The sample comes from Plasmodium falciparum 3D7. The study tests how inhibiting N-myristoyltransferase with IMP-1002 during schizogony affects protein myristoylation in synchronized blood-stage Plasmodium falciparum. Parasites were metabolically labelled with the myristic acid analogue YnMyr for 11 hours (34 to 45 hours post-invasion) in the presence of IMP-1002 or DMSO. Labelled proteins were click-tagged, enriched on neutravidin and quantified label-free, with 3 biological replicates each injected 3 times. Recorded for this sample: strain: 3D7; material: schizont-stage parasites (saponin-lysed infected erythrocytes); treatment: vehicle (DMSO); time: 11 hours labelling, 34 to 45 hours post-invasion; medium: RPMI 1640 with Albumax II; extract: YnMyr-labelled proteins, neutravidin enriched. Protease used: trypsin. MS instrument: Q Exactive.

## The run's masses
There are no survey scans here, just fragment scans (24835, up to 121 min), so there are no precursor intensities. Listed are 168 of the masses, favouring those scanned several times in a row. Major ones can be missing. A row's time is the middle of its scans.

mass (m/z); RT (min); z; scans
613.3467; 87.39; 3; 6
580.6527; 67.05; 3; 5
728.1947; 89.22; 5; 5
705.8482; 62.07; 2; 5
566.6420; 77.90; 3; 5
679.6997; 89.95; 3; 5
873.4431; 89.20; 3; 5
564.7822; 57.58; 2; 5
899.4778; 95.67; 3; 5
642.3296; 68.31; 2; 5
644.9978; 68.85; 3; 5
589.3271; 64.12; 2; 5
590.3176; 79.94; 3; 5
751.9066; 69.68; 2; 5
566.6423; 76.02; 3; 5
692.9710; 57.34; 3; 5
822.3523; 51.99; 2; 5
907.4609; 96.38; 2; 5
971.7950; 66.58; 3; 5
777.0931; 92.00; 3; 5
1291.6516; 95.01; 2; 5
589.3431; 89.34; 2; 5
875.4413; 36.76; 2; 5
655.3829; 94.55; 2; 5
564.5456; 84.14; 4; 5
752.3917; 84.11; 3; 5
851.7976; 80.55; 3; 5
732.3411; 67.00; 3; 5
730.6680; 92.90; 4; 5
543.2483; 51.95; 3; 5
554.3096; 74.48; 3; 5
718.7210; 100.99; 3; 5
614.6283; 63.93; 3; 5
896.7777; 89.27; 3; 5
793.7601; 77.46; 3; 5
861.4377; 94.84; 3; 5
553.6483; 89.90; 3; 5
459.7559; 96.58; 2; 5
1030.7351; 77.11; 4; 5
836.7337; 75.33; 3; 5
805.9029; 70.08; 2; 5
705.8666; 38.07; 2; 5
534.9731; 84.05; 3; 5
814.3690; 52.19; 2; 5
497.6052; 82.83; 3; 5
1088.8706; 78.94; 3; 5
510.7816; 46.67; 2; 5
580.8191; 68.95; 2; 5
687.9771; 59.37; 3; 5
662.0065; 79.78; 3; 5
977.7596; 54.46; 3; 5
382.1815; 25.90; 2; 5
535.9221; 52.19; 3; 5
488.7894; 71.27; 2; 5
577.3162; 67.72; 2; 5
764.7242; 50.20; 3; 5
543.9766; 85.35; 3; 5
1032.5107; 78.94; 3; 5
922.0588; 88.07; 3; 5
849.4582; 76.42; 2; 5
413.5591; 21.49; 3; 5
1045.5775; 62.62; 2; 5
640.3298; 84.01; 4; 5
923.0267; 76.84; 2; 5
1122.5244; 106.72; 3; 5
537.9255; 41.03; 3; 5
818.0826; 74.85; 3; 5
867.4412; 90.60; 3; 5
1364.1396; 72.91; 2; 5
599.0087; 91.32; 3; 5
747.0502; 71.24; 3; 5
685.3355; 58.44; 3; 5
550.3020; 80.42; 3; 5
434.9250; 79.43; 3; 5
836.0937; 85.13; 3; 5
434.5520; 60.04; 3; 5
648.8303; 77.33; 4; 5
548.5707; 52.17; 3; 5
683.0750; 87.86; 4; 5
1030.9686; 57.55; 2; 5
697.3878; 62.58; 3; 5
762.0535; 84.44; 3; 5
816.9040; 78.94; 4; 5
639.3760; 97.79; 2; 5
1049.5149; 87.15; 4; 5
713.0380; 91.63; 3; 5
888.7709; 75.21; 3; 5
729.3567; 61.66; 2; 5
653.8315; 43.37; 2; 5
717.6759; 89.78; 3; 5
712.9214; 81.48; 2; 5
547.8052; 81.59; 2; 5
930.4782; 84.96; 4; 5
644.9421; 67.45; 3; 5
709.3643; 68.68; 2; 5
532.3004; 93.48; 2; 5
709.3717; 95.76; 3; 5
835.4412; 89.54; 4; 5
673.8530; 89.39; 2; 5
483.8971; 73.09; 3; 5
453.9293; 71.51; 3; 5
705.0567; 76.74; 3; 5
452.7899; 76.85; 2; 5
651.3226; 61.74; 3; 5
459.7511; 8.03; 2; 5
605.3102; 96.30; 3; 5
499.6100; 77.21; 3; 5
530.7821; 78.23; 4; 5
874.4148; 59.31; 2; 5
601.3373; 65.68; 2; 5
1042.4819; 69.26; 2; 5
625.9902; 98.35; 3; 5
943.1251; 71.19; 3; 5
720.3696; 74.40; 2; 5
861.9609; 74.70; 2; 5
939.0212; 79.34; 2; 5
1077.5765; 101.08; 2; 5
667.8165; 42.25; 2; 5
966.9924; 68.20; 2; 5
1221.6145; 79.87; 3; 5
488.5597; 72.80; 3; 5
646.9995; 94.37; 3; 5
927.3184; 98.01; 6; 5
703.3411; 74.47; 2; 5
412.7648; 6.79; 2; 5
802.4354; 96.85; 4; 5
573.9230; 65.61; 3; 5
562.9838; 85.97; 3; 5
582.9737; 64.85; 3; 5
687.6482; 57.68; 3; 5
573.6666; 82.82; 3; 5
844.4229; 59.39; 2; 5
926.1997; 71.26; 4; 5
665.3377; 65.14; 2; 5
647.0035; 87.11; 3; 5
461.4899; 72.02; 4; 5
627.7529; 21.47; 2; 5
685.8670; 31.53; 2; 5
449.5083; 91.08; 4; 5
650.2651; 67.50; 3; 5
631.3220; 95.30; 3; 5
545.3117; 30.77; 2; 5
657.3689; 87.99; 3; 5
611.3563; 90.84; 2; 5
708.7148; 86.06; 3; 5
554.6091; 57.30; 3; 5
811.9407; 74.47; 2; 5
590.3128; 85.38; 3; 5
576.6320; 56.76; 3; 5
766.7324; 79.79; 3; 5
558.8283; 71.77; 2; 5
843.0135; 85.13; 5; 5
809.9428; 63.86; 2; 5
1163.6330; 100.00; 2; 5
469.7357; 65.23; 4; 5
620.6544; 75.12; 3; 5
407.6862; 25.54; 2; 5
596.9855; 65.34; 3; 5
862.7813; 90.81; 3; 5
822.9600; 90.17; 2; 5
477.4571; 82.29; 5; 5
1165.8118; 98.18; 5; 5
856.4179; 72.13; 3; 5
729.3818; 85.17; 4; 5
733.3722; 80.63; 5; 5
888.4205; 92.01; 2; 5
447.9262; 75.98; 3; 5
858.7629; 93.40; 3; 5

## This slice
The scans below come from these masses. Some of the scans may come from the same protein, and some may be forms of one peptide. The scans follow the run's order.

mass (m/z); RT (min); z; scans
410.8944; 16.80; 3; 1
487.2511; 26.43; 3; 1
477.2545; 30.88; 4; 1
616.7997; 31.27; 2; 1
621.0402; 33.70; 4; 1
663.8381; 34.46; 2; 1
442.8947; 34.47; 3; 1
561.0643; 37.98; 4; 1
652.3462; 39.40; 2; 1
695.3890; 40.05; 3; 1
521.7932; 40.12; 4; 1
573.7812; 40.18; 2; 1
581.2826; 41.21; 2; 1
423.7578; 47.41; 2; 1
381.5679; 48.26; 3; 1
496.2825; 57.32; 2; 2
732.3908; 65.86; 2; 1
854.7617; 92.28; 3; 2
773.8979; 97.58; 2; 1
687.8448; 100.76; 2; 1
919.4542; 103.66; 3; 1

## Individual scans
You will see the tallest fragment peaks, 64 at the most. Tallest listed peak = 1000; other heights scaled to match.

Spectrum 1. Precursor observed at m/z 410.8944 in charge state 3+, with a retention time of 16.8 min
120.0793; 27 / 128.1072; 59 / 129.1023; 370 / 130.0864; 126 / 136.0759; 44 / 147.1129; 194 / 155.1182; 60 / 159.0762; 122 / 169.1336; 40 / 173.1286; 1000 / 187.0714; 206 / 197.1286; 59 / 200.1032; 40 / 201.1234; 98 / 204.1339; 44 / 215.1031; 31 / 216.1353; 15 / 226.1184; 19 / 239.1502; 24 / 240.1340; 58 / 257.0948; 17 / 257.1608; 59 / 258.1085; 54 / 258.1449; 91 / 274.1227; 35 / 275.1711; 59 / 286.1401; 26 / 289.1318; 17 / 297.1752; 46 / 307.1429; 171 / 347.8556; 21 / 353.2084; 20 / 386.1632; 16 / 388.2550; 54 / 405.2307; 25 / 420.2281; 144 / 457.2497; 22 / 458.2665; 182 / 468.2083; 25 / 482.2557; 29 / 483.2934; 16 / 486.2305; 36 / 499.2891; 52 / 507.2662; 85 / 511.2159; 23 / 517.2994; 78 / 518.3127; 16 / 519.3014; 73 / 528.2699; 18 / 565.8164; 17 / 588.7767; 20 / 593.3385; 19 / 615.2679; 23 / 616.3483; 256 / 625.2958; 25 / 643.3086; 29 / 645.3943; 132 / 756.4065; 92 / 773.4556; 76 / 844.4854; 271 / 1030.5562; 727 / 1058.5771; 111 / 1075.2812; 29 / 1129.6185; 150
Peak annotations: 129.1023: y1-H2O, 130.0864: y1-NH3, 147.1129: y1, 159.0762: int(DA-CO), 173.1286: a2, 187.0714: int(DA), 200.1032: int(AQ), 201.1234: b2, 215.1031: int(VD), 257.1608: y2-H2O, 258.1085: int(DAA), 258.1449: y2-NH3, 275.1711: y2, 286.1401: int(VDA), 388.2550: y3, 458.2665: y8²⁺, 499.2891: y4-H2O, 507.2662: y9-NH3²⁺, 517.2994: y4, 645.3943: y5, 773.4556: y6, 844.4854: y7, 1030.5562: y9, 1129.6185: y10
Possible sequences:
1. TVDAAQKEIQK (high, 99%)

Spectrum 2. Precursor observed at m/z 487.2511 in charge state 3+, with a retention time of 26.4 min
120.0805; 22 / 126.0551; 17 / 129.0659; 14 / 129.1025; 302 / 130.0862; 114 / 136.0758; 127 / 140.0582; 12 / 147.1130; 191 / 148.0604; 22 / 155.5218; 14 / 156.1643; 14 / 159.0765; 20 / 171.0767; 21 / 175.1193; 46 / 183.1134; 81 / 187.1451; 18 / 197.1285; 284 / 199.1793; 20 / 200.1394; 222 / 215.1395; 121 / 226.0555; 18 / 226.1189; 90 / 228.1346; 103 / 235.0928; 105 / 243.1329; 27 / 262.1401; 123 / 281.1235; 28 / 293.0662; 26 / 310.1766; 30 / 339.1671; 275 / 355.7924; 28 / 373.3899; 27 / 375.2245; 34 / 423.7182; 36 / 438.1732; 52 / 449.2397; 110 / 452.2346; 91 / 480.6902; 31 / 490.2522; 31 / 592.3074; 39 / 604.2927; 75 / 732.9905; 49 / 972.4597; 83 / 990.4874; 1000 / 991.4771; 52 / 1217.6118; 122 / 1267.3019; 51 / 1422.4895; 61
Peak annotations: 129.1025: y1-H2O, 130.0862: y1-NH3, 147.1130: y1, 200.1394: int(LN-CO), 215.1395: a2, 228.1346: int(LN), 243.1329: b2, 262.1401: y2, 339.1671: b3-H2O, 375.2245: y3, 423.7182: y7²⁺, 452.2346: y8²⁺, 490.2522: y4, 604.2927: y5, 990.4874: y9, 1217.6118: y11
Possible sequences:
1. ELNISGNKNDIDK (high, 99%)

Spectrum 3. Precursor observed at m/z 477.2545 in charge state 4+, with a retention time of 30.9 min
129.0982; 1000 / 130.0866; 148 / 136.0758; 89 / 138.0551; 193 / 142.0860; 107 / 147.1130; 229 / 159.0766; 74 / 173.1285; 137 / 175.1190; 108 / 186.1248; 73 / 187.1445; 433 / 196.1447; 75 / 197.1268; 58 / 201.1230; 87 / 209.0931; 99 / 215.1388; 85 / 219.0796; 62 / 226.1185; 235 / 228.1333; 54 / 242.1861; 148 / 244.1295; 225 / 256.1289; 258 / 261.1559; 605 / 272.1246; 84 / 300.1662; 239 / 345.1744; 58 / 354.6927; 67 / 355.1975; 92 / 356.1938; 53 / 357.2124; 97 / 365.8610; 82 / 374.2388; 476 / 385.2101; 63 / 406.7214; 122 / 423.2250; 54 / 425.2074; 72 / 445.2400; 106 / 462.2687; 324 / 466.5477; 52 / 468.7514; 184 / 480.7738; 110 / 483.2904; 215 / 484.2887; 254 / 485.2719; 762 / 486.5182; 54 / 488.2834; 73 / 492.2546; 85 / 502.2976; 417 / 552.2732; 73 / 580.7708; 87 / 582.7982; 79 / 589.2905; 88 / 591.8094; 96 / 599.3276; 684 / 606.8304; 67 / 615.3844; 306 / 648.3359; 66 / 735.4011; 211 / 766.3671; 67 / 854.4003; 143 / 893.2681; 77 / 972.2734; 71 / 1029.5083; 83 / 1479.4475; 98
Peak annotations: 130.0866: y1-NH3, 147.1130: y1, 242.1861: b2, 244.1295: y2-NH3, 261.1559: y2, 345.1744: int(KDT), 356.1938: int(QIN), 357.2124: b3, 374.2388: y3, 484.2887: y4-H2O, 485.2719: y4-NH3, 502.2976: y4, 552.2732: b9²⁺, 615.3844: y5
Possible sequences:
1. IKDIEKDTC[Carbamidomethyl]TSIQINK (high, 99%)

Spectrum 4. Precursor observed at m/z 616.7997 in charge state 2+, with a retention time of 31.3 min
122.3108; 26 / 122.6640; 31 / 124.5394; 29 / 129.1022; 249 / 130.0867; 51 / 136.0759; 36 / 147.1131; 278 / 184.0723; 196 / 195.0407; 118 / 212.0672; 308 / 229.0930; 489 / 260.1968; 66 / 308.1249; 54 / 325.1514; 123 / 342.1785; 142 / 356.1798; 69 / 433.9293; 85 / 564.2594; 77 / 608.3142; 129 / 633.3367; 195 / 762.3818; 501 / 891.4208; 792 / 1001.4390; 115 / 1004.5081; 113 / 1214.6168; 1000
Peak annotations: 129.1022: y1-H2O, 130.0867: y1-NH3, 147.1131: y1, 212.0672: b2-NH3, 229.0930: b2, 260.1968: y2, 325.1514: b3-NH3, 342.1785: b3, 633.3367: y5, 762.3818: y6, 891.4208: y7, 1004.5081: y8
Possible sequences:
1. NNLEENC[Carbamidomethyl]VIK (high, 99%)

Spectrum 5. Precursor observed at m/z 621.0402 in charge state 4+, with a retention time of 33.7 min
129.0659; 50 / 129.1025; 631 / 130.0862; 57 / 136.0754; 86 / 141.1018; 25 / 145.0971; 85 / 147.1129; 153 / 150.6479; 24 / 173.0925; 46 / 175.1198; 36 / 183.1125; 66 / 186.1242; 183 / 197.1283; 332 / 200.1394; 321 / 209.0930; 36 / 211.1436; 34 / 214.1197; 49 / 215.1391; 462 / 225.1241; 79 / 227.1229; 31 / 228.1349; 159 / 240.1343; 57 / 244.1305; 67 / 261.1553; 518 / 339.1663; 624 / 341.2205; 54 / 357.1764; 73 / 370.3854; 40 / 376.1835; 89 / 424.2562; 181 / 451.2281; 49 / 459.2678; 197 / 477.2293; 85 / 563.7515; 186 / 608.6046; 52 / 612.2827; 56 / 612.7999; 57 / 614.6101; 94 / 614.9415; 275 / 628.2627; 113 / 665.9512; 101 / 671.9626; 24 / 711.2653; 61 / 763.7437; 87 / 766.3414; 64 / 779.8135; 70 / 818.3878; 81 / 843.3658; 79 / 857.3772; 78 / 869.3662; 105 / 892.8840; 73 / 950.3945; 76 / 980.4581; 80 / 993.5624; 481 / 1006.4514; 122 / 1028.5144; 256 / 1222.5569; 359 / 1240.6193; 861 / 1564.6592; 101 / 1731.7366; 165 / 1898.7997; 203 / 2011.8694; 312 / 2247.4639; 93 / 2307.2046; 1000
Peak annotations: none
Possible sequences: no reliable match

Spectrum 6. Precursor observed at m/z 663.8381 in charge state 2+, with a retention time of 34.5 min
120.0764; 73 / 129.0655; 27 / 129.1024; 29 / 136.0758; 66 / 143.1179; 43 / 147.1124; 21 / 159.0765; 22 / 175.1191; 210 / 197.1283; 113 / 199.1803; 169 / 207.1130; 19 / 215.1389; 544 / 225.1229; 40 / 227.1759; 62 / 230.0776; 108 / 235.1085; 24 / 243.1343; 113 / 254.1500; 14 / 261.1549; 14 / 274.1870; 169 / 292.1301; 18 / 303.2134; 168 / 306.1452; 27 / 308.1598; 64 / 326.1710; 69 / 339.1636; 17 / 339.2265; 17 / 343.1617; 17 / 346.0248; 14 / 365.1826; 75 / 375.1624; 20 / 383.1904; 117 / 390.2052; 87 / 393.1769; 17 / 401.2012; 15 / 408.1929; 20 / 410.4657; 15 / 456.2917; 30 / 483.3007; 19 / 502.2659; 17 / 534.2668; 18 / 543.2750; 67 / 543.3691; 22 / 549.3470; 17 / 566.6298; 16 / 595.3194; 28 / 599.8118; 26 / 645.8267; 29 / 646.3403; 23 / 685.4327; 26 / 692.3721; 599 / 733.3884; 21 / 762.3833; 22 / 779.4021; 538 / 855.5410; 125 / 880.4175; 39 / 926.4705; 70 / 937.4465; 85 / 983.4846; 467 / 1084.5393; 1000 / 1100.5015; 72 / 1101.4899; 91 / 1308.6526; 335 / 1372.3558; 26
Peak annotations: 136.0758: Imm-Y, 159.0765: int(TG), 175.1191: y1, 207.1130: int(FS-CO), 215.1389: a2, 225.1229: b2-H2O, 235.1085: int(FS), 243.1343: b2, 292.1301: int(GFS), 303.2134: y2, 306.1452: int(TGF), 326.1710: b3-H2O, 383.1904: b4-H2O, 390.2052: y6²⁺, 393.1769: int(TGFS), 401.2012: b4, 595.3194: y4, 692.3721: y5, 762.3833: y6-NH3, 779.4021: y6, 926.4705: y7, 983.4846: y8, 1084.5393: y9
Possible sequences:
1. EITGFSPYEKR (high, 99%)

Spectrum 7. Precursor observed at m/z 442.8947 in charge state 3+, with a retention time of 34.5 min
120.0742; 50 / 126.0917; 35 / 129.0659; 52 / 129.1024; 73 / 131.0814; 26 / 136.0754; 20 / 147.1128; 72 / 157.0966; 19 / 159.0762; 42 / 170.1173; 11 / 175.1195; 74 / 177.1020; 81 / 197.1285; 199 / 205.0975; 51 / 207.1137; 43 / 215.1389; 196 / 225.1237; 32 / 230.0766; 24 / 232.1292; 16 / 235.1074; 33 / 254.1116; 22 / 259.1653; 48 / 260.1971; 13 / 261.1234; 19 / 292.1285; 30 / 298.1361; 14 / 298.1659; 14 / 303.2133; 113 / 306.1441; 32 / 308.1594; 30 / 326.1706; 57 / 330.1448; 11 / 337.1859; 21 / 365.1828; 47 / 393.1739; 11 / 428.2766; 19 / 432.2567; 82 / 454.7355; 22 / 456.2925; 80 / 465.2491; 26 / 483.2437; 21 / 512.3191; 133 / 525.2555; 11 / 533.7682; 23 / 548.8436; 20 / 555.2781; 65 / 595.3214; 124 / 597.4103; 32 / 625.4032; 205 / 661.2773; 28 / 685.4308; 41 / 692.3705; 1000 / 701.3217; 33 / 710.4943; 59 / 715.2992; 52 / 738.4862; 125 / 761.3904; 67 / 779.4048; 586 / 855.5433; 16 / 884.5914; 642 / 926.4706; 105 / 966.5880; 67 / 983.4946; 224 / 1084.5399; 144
The same neutral mass as scan 6, in a different charge state and at about the same time. The peaks in common include scan 6's y1, y2, y4, y5, y6, y7, y8 and y9.
Peak annotations: 131.0814: int(TG-CO), 136.0754: Imm-Y, 159.0762: int(TG), 175.1195: y1, 177.1020: int(GF-CO), 205.0975: int(GF), 207.1137: int(FS-CO), 215.1389: a2, 225.1237: b2-H2O, 235.1074: int(FS), 261.1234: int(PY), 292.1285: int(GFS), 298.1659: y4²⁺, 303.2133: y2, 306.1441: int(TGF), 326.1706: b3-H2O, 393.1739: int(TGFS), 432.2567: y3, 454.7355: y7-H2O²⁺, 483.2437: y8-H2O²⁺, 533.7682: y9-H2O²⁺, 595.3214: y4, 692.3705: y5, 761.3904: y6-H2O, 779.4048: y6, 926.4706: y7, 983.4946: y8, 1084.5399: y9
Possible sequences:
1. EITGFSPYEKR (high, 99%)

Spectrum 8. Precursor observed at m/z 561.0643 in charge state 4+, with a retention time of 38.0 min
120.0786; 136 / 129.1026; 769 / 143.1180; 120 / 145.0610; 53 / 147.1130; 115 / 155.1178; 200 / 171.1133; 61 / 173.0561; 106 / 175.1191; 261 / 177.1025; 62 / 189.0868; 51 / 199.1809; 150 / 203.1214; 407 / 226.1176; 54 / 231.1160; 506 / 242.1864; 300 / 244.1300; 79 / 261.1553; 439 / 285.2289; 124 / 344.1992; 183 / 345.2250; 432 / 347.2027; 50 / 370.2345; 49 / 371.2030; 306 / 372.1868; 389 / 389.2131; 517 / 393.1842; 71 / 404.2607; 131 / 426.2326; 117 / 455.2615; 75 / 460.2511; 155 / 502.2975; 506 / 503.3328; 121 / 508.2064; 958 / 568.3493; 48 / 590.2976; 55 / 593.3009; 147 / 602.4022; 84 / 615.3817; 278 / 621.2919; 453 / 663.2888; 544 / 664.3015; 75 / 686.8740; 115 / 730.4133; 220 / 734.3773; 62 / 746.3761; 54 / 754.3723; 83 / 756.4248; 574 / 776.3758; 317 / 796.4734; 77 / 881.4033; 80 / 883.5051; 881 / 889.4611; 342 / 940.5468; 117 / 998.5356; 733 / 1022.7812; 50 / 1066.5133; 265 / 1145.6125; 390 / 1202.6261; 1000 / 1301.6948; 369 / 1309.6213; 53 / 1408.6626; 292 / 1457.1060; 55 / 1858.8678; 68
Peak annotations: 120.0786: Imm-F, 175.1191: y1, 189.0868: b2, 370.2345: y6²⁺, 404.2607: y3, 503.3328: y4, 593.3009: y11-NH3²⁺, 602.4022: y5, 686.8740: y13²⁺, 756.4248: b8, 796.4734: y7, 883.5051: y8, 940.5468: b10, 998.5356: y9, 1145.6125: y10, 1202.6261: y11, 1301.6948: y12
Possible sequences:
1. STIKPATGIAVGFN[Deamidated]SGHVVTKR (high, 98%)

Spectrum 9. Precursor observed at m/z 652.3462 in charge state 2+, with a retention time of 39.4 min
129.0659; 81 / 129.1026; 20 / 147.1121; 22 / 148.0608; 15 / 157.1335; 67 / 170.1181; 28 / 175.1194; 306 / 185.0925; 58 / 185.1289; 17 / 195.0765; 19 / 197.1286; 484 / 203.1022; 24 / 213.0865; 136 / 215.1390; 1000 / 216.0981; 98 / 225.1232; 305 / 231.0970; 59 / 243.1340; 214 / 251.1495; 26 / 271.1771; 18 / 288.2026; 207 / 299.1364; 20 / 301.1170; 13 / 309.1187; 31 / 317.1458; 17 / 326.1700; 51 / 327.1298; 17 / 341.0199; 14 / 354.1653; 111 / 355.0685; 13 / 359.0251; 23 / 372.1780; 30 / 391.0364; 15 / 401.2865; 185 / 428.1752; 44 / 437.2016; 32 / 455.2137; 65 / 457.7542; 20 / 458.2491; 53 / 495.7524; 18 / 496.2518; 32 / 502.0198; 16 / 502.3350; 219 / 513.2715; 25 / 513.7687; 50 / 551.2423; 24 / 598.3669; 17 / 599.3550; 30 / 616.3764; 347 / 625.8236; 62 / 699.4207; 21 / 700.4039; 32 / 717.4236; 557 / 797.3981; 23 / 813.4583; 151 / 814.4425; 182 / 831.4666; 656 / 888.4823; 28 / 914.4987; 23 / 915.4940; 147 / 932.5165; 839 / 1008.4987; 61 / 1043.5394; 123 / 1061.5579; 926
Peak annotations: 175.1194: y1, 203.1022: int(ET-CO), 213.0865: int(ET-H2O), 215.1390: a2, 216.0981: int(TN), 225.1232: b2-H2O, 231.0970: int(ET), 243.1340: b2, 271.1771: y2-NH3, 288.2026: y2, 299.1364: int(TNT-H2O), 317.1458: int(TNT), 354.1653: b3-H2O, 372.1780: b3, 401.2865: y3, 455.2137: b4-H2O, 457.7542: y8-H2O²⁺, 458.2491: y8-NH3²⁺, 502.3350: y4, 598.3669: y5-H2O, 599.3550: y5-NH3, 616.3764: y5, 699.4207: y6-H2O, 700.4039: y6-NH3, 717.4236: y6, 813.4583: y7-H2O, 814.4425: y7-NH3, 831.4666: y7, 914.4987: y8-H2O, 915.4940: y8-NH3, 932.5165: y8, 1043.5394: y9-H2O, 1061.5579: y9
Possible sequences:
1. EIETNTNTLIR (high, 99%)

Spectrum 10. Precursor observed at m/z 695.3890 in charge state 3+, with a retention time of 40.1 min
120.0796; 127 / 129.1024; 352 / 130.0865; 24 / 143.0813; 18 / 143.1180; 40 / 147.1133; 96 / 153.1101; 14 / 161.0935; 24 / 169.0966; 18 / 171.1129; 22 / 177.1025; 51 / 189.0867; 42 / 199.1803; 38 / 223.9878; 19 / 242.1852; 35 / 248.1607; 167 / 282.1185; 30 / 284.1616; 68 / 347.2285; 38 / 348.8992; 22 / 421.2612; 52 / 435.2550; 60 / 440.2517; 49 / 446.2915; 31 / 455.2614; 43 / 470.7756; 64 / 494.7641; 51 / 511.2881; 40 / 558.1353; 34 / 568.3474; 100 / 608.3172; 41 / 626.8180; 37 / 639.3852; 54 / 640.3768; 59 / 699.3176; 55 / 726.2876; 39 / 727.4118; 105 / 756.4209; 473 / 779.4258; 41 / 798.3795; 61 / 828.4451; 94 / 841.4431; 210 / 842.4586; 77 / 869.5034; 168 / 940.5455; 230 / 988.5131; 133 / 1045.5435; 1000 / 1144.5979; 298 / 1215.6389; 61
Compared with scan 8, this peptide measures about 157.08 Da lighter. Recurring here: that scan's b2, b8 and b10. Shifted by that mass: that scan's y9 to 841.4431 (y8 here), y10 to 988.5131 (y9 here), y11 to 1045.5435 (y10 here), y12 to 1144.5979 (y11 here).
Peak annotations: 120.0796: Imm-F, 129.1024: y1-H2O, 130.0865: y1-NH3, 143.1180: int(GI-CO), 147.1133: y1, 161.0935: a2, 169.0966: int(PA), 171.1129: int(GI), 189.0867: b2, 242.1852: int(IK), 248.1607: y2, 282.1185: int(SGH), 284.1616: b3-H2O, 347.2285: y3, 435.2550: b9²⁺, 440.2517: int(PATGI), 446.2915: y4, 470.7756: b10²⁺, 494.7641: y9²⁺, 511.2881: int(PATGIA), 608.3172: y12²⁺, 640.3768: y6, 727.4118: y7, 756.4209: b8, 779.4258: y16²⁺, 841.4431: y8, 869.5034: b9, 940.5455: b10, 988.5131: y9, 1045.5435: y10, 1144.5979: y11, 1215.6389: y12
Possible sequences:
1. STIKPATGIAVGFNSGHVVTK (high, 99%)

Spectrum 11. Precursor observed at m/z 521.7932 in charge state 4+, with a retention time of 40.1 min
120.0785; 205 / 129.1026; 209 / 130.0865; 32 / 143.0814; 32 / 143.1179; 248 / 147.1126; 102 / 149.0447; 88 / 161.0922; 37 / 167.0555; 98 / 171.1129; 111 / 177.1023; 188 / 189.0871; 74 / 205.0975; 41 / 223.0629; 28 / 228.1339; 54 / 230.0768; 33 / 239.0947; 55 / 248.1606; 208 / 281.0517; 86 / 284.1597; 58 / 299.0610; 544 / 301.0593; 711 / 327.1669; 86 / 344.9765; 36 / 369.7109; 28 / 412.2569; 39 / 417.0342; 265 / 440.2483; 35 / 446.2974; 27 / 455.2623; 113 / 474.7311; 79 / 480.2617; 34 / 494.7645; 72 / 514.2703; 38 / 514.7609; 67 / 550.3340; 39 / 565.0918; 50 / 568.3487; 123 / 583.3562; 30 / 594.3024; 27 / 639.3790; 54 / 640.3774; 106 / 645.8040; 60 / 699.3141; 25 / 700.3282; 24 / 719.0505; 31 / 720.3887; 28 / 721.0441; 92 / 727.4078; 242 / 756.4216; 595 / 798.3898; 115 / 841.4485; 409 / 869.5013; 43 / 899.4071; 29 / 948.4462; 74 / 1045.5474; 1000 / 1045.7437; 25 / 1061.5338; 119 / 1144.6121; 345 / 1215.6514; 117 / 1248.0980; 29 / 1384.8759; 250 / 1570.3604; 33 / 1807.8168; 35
Same neutral mass as scan 10, in a different charge state and at about the same time. The peaks in common include that scan's y4, y6, y7, y8, y9²⁺, y10, y11 and y12.
Peak annotations: 120.0785: Imm-F, 129.1026: y1-H2O, 130.0865: y1-NH3, 143.1179: int(GI-CO), 147.1126: y1, 161.0922: a2, 171.1129: int(GI), 177.1023: int(GF-CO), 189.0871: b2, 205.0975: int(GF), 228.1339: int(AVG), 248.1606: y2, 284.1597: b3-H2O, 327.1669: int(PATG), 369.7109: b8-H2O²⁺, 412.2569: b4-H2O, 440.2483: int(PATGI), 446.2974: y4, 494.7645: y9²⁺, 514.2703: y10-H2O²⁺, 514.7609: y10-NH3²⁺, 583.3562: y5, 640.3774: y6, 727.4078: y7, 756.4216: b8, 841.4485: y8, 869.5013: b9, 1045.5474: y10, 1144.6121: y11, 1215.6514: y12
Possible sequences:
1. STIKPATGIAVGFNSGHVVTK (high, 99%)

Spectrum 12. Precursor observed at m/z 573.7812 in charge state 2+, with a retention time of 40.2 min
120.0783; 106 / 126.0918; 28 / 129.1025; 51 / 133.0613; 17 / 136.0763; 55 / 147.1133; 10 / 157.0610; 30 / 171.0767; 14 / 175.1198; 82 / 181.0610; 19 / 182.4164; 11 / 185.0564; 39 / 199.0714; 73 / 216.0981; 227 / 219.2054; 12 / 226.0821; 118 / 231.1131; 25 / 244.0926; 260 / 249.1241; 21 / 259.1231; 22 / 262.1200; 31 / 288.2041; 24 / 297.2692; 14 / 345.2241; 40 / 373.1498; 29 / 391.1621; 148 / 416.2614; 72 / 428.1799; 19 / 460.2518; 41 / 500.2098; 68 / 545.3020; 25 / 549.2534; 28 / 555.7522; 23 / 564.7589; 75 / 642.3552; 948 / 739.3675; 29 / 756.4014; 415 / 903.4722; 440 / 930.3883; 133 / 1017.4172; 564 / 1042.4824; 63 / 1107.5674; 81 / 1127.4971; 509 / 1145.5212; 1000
Peak annotations: 120.0783: Imm-F, 175.1198: y1, 216.0981: a2, 226.0821: b2-H2O, 244.0926: b2, 262.1200: int(FN), 288.2041: y2, 373.1498: b3-H2O, 391.1621: b3, 416.2614: y3, 545.3020: y4, 642.3552: y5, 739.3675: y6-NH3, 756.4014: y6, 903.4722: y7
Possible sequences:
1. NEFNPEQLR (high, 99%)

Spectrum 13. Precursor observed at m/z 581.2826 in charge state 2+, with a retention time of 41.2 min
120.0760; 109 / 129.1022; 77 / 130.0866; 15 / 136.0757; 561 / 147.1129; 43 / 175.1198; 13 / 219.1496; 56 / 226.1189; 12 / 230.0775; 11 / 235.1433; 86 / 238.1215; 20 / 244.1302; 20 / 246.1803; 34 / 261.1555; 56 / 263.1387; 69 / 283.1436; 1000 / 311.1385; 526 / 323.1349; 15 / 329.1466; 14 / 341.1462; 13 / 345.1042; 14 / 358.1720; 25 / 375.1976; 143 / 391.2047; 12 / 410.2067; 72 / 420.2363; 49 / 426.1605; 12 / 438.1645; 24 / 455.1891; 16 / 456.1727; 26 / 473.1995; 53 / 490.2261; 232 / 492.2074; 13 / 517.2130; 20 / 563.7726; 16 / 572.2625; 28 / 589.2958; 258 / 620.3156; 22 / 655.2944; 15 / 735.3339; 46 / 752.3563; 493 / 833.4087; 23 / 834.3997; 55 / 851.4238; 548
Peak annotations: 129.1022: y1-H2O, 130.0866: y1-NH3, 136.0757: Imm-Y, 147.1129: y1, 230.0775: int(DN), 235.1433: int(VY-CO), 244.1302: y2-NH3, 261.1555: y2, 263.1387: int(VY), 283.1436: a2, 311.1385: b2, 329.1466: int(VDN), 358.1720: y3-NH3, 375.1976: y3, 410.2067: b3, 473.1995: y4-NH3, 490.2261: y4, 492.2074: int(YVDN), 572.2625: y5-NH3, 589.2958: y5, 735.3339: y6-NH3, 752.3563: y6, 833.4087: y7-H2O, 834.3997: y7-NH3, 851.4238: y7
Possible sequences:
1. YFVYVDNNK (high, 99%)

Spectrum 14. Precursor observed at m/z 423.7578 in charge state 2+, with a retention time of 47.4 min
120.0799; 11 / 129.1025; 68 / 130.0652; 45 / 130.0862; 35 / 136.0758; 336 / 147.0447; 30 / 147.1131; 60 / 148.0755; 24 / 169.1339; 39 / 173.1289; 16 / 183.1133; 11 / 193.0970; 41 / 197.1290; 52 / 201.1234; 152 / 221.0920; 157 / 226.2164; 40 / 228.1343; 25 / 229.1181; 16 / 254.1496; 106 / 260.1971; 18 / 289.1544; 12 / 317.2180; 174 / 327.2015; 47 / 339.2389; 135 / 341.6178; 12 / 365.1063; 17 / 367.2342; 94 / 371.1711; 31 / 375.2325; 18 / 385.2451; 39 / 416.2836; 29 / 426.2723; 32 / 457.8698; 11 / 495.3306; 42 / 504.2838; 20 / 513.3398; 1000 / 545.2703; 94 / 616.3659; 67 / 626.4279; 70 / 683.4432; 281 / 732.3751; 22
Peak annotations: 129.1025: y1-H2O, 130.0862: y1-NH3, 136.0758: Imm-Y, 147.1131: y1, 169.1339: int(PV-CO), 193.0970: a2, 197.1290: int(PV), 221.0920: b2, 254.1496: int(PVG), 260.1971: y2, 317.2180: y3, 367.2342: int(GIPV), 416.2836: y4, 513.3398: y5, 626.4279: y6, 683.4432: y7
Possible sequences:
1. YGIPVGLK (high, 99%)

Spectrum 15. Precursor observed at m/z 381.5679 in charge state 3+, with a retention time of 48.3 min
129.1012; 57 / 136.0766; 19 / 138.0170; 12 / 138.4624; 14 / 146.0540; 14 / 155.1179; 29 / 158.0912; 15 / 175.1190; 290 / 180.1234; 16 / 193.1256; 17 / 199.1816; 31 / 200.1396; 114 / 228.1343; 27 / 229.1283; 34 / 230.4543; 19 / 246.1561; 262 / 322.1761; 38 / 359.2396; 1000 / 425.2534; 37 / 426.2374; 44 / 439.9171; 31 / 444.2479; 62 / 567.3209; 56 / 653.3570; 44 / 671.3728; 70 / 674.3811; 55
Peak annotations: 158.0912: y1-NH3, 175.1190: y1, 180.1234: y3²⁺, 200.1396: a2, 228.1343: b2, 229.1283: y2-NH3, 246.1561: y2, 359.2396: y3, 444.2479: int(KLDS), 653.3570: b6-H2O, 671.3728: b6, 674.3811: y6
Possible sequences:
1. NIKLDSILAR (fairly high, 95%)

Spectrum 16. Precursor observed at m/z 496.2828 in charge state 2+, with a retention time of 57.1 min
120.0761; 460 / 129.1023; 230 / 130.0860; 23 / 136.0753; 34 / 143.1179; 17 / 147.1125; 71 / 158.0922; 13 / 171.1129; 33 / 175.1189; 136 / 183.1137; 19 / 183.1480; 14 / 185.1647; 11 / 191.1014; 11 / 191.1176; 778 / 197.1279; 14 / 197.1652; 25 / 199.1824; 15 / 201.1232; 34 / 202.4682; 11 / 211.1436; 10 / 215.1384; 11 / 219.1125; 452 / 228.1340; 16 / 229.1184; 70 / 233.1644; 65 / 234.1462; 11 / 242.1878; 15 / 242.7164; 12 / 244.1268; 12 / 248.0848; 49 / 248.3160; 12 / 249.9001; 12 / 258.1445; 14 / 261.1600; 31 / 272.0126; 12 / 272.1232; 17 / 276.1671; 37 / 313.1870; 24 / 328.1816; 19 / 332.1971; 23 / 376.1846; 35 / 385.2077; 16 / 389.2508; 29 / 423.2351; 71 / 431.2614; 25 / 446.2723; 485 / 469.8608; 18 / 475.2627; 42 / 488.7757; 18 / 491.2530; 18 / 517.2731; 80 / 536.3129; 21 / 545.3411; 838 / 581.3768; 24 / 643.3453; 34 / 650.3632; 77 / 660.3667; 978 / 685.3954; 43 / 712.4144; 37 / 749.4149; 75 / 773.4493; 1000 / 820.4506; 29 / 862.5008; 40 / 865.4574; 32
Peak annotations: 143.1179: int(GI-CO), 158.0922: y1-NH3, 171.1129: int(GI), 175.1189: y1, 191.1176: a2, 197.1279: int(IT-H2O), 201.1232: int(LD-CO), 215.1384: int(IT), 219.1125: b2, 229.1184: int(LD), 233.1644: int(FL-CO), 261.1600: int(FL), 272.1232: int(DVG), 276.1671: y2, 332.1971: b3, 376.1846: int(FLD), 385.2077: int(LDVG), 389.2508: y3, 446.2723: y4, 545.3411: y5, 643.3453: y6-NH3, 660.3667: y6, 773.4493: y7
Possible sequences:
1. AFLDVGITR (high, 99%)

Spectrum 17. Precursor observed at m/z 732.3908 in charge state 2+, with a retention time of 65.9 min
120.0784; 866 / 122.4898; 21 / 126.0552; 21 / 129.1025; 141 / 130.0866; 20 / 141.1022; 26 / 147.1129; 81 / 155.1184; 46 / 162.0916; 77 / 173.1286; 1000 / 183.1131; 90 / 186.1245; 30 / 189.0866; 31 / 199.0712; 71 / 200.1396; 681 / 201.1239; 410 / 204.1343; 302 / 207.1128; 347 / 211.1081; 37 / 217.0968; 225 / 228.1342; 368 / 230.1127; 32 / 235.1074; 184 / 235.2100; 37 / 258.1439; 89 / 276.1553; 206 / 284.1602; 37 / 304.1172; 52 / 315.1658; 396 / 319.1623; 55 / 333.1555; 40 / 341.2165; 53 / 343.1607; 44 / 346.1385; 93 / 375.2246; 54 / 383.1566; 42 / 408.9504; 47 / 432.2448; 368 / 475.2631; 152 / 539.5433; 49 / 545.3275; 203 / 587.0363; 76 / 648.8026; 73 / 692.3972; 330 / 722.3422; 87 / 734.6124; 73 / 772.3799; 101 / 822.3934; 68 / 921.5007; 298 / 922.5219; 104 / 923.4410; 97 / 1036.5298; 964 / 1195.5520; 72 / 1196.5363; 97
Peak annotations: 120.0784: Imm-F, 129.1025: y1-H2O, 130.0866: y1-NH3, 147.1129: y1, 173.1286: a2, 183.1131: b2-H2O, 200.1396: int(LN-CO), 201.1239: b2, 228.1342: int(LN), 230.1127: int(TQ), 258.1439: y2-H2O, 276.1553: y2, 315.1658: b3, 341.2165: int(LNL), 343.1607: int(NLD), 375.2246: y3, 432.2448: y4, 545.3275: y5, 692.3972: y6, 772.3799: b7, 921.5007: y8, 1036.5298: y9
Possible sequences:
1. SLNLDTQFLGVEK (high, 99%)

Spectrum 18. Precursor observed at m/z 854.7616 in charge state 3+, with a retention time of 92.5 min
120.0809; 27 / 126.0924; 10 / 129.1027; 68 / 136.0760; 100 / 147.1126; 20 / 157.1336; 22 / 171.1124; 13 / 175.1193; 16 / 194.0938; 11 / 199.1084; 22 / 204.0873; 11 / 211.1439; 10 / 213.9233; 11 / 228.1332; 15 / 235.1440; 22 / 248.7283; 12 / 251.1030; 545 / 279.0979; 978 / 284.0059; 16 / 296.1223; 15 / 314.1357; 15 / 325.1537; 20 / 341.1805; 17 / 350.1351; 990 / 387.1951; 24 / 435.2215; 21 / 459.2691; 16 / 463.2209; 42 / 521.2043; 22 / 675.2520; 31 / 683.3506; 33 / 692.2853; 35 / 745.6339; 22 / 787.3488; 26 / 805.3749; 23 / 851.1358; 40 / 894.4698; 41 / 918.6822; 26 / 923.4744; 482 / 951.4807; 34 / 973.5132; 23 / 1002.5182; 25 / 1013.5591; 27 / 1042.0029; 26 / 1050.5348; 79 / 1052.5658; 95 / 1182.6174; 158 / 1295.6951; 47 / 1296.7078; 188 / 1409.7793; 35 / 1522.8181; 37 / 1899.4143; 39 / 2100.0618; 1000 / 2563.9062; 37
Peak annotations: 120.0809: Imm-F, 136.0760: Imm-Y, 171.1124: int(PT-CO), 175.1193: y1, 199.1084: int(PT), 211.1439: int(IP), 228.1332: int(NI), 251.1030: a2, 279.0979: b2, 296.1223: int(PTD-H2O), 314.1357: int(PTD), 350.1351: b3, 435.2215: a4, 463.2209: b4, 692.2853: int(PTDTYN), 923.4744: y7, 951.4807: y15²⁺, 1050.5348: y17²⁺, 1182.6174: y9, 1295.6951: y10, 1522.8181: y12, 2100.0618: y17
Possible sequences:
1. DYAIPTDTYNILMKPYNFLNR (fairly high, 90%)

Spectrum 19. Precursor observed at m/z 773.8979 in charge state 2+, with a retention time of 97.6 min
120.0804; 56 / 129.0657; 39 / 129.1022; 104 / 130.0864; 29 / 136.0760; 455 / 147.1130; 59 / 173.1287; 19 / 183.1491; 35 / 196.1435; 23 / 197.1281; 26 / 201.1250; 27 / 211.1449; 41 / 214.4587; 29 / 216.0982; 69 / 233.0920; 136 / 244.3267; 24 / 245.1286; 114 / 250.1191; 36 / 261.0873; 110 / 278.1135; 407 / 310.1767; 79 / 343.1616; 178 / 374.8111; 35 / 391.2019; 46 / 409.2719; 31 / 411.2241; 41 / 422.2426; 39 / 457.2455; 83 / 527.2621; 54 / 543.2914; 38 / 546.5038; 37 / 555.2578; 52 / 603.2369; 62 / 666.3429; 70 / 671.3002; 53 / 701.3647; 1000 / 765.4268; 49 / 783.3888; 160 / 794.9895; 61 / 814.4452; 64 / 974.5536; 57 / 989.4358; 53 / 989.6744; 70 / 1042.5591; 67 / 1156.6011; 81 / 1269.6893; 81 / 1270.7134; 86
Peak annotations: 120.0804: Imm-F, 129.1022: y1-H2O, 130.0864: y1-NH3, 136.0760: Imm-Y, 147.1130: y1, 183.1491: int(IP-CO), 211.1449: int(IP), 245.1286: int(PF), 250.1191: a2, 261.0873: b2-NH3, 278.1135: b2, 310.1767: y2, 343.1616: int(LND), 391.2019: b3, 457.2455: y3, 555.2578: int(PFFY), 603.2369: b5-NH3, 701.3647: y5, 814.4452: y6, 1042.5591: y8, 1156.6011: y9, 1269.6893: y10
Possible sequences:
1. YNLNDLIPFFYK (high, 99%)

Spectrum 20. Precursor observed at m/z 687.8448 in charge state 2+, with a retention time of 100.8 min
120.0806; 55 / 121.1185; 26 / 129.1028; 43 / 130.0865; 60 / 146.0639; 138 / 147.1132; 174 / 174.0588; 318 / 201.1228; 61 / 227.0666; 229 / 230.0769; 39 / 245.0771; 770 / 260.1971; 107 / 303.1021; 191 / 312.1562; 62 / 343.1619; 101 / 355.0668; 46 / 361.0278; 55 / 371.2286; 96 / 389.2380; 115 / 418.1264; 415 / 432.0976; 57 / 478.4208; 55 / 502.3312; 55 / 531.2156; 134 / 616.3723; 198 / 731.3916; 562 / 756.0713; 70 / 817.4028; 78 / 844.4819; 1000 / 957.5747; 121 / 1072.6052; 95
Peak annotations: 129.1028: y1-H2O, 130.0865: y1-NH3, 146.0639: a1, 147.1132: y1, 174.0588: b1, 227.0666: int(ED-H2O), 230.0769: int(DN), 245.0771: int(ED), 260.1971: y2, 303.1021: b2, 343.1619: int(LDN), 371.2286: y3-H2O, 389.2380: y3, 418.1264: b3, 502.3312: y4, 531.2156: b4, 616.3723: y5, 731.3916: y6, 844.4819: y7, 957.5747: y8, 1072.6052: y9
Possible sequences:
1. [Acetyl]-MEDILDNIEIK (high, 99%)

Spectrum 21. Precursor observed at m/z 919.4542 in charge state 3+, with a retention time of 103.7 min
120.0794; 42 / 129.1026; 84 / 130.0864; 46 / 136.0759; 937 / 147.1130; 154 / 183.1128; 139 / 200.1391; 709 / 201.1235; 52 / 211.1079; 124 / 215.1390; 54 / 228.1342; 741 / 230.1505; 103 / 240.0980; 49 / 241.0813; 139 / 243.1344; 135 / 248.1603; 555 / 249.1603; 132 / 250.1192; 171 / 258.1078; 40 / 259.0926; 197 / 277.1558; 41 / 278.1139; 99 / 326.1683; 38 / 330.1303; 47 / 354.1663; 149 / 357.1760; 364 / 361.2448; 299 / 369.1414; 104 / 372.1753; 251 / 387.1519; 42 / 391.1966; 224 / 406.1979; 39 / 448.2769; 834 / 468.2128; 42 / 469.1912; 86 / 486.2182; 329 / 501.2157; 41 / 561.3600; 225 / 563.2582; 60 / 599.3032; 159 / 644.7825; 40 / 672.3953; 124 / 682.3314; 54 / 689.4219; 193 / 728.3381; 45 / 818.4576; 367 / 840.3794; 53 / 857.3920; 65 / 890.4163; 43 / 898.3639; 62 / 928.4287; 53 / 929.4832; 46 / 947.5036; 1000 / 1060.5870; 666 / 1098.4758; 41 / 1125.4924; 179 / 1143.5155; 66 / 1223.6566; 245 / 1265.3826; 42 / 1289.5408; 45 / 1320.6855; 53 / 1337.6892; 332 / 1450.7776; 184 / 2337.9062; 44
Peak annotations: 129.1026: y1-H2O, 130.0864: y1-NH3, 136.0759: Imm-Y, 147.1130: y1, 183.1128: int(LS-H2O), 200.1391: a2, 201.1235: int(LS), 211.1079: b2-NH3, 215.1390: int(IT), 228.1342: b2, 230.1505: y2-H2O, 240.0980: int(EQ-H2O), 241.0813: int(EE-H2O), 243.1344: int(LE), 248.1603: y2, 249.1603: int(YI-CO), 250.1192: int(NY-CO), 258.1078: int(EQ), 259.0926: int(EE), 277.1558: int(YI), 278.1139: int(NY), 330.1303: int(EEA), 354.1663: int(LEE-H2O), 357.1760: b3, 361.2448: y3, 369.1414: int(EEQ-H2O), 372.1753: int(LEE), 387.1519: int(EEQ), 391.1966: int(YIN), 406.1979: int(YLE), 448.2769: y4, 468.2128: b4-H2O, 469.1912: b4-NH3, 486.2182: b4, 501.2157: int(EEIE), 561.3600: y5, 599.3032: b5, 672.3953: y6-NH3, 689.4219: y6, 728.3381: b6, 818.4576: y7, 857.3920: b7, 928.4287: b8, 929.4832: y8-H2O, 947.5036: y8, 1060.5870: y9, 1143.5155: b10, 1223.6566: y10, 1289.5408: b11-NH3, 1337.6892: y11, 1450.7776: y12
Possible sequences:
1. NLEEIEEANTYINYLEEQLSITK (high, 99%)

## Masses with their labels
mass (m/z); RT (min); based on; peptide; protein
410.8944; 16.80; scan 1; TVDAAQKEIQK; PRE-binding protein (Q8IJS7)
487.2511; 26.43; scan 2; ELNISGNKNDIDK; PRE-binding protein (Q8IJS7)
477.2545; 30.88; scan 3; IKDIEKDTC[Carbamidomethyl]TSIQINK; PRE-binding protein (Q8IJS7)
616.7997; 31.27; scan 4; NNLEENC[Carbamidomethyl]VIK; PRE-binding protein (Q8IJS7)
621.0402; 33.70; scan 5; unlabelled; -
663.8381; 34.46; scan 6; EITGFSPYEKR; 60S ribosomal protein L36 (Q8I713)
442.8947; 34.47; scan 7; EITGFSPYEKR; 60S ribosomal protein L36 (Q8I713)
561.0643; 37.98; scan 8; STIKPATGIAVGFN[Deamidated]SGHVVTKR; 60S ribosomal protein L36 (Q8I713)
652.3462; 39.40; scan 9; EIETNTNTLIR; PRE-binding protein (Q8IJS7)
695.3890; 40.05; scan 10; STIKPATGIAVGFNSGHVVTK; 60S ribosomal protein L36 (Q8I713)
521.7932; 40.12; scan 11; STIKPATGIAVGFNSGHVVTK; 60S ribosomal protein L36 (Q8I713)
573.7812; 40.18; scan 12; NEFNPEQLR; 60S ribosomal protein L5, putative (Q8ILL3)
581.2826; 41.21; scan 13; YFVYVDNNK; PRE-binding protein (Q8IJS7)
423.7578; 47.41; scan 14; YGIPVGLK; 60S ribosomal protein L5, putative (Q8ILL3)
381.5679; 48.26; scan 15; NIKLDSILAR; PRE-binding protein (Q8IJS7)
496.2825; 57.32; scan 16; AFLDVGITR; 60S ribosomal protein L5, putative (Q8ILL3)
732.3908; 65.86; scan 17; SLNLDTQFLGVEK; 60S ribosomal protein L5, putative (Q8ILL3)
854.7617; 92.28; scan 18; DYAIPTDTYNILMKPYNFLNR; PRE-binding protein (Q8IJS7)
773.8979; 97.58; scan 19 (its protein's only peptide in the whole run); YNLNDLIPFFYK; Ankyrin-repeat protein, putative (C0H5B4) (rests on one peptide)
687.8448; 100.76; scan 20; [Acetyl]-MEDILDNIEIK; Kinetochore protein SPC25 (A0A5K1K999)
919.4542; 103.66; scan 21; NLEEIEEANTYINYLEEQLSITK; PRE-binding protein (Q8IJS7)

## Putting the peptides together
- Scans 1, 2, 3, 4, 9, 13, 15, 18 and 21: 9 peptides of PRE-binding protein (PF3D7_1011800, Q8IJS7). These scans cover residues 81-90, 341-363, 430-450, 455-463, 599-608, 617-627, 770-782, 817-832 and 927-937 of its 1139 residues.
- Scans 6, 7, 8, 10 and 11: 3 peptides of 60S ribosomal protein L36 (PF3D7_1109900, Q8I713). These scans cover residues 5-26 and 50-60 of its 112 residues.
- Scans 12, 14, 16 and 17: 4 peptides of 60S ribosomal protein L5, putative (PF3D7_1424100, Q8ILL3). These scans cover residues 86-93, 112-124, 146-154 and 187-195 of its 294 residues.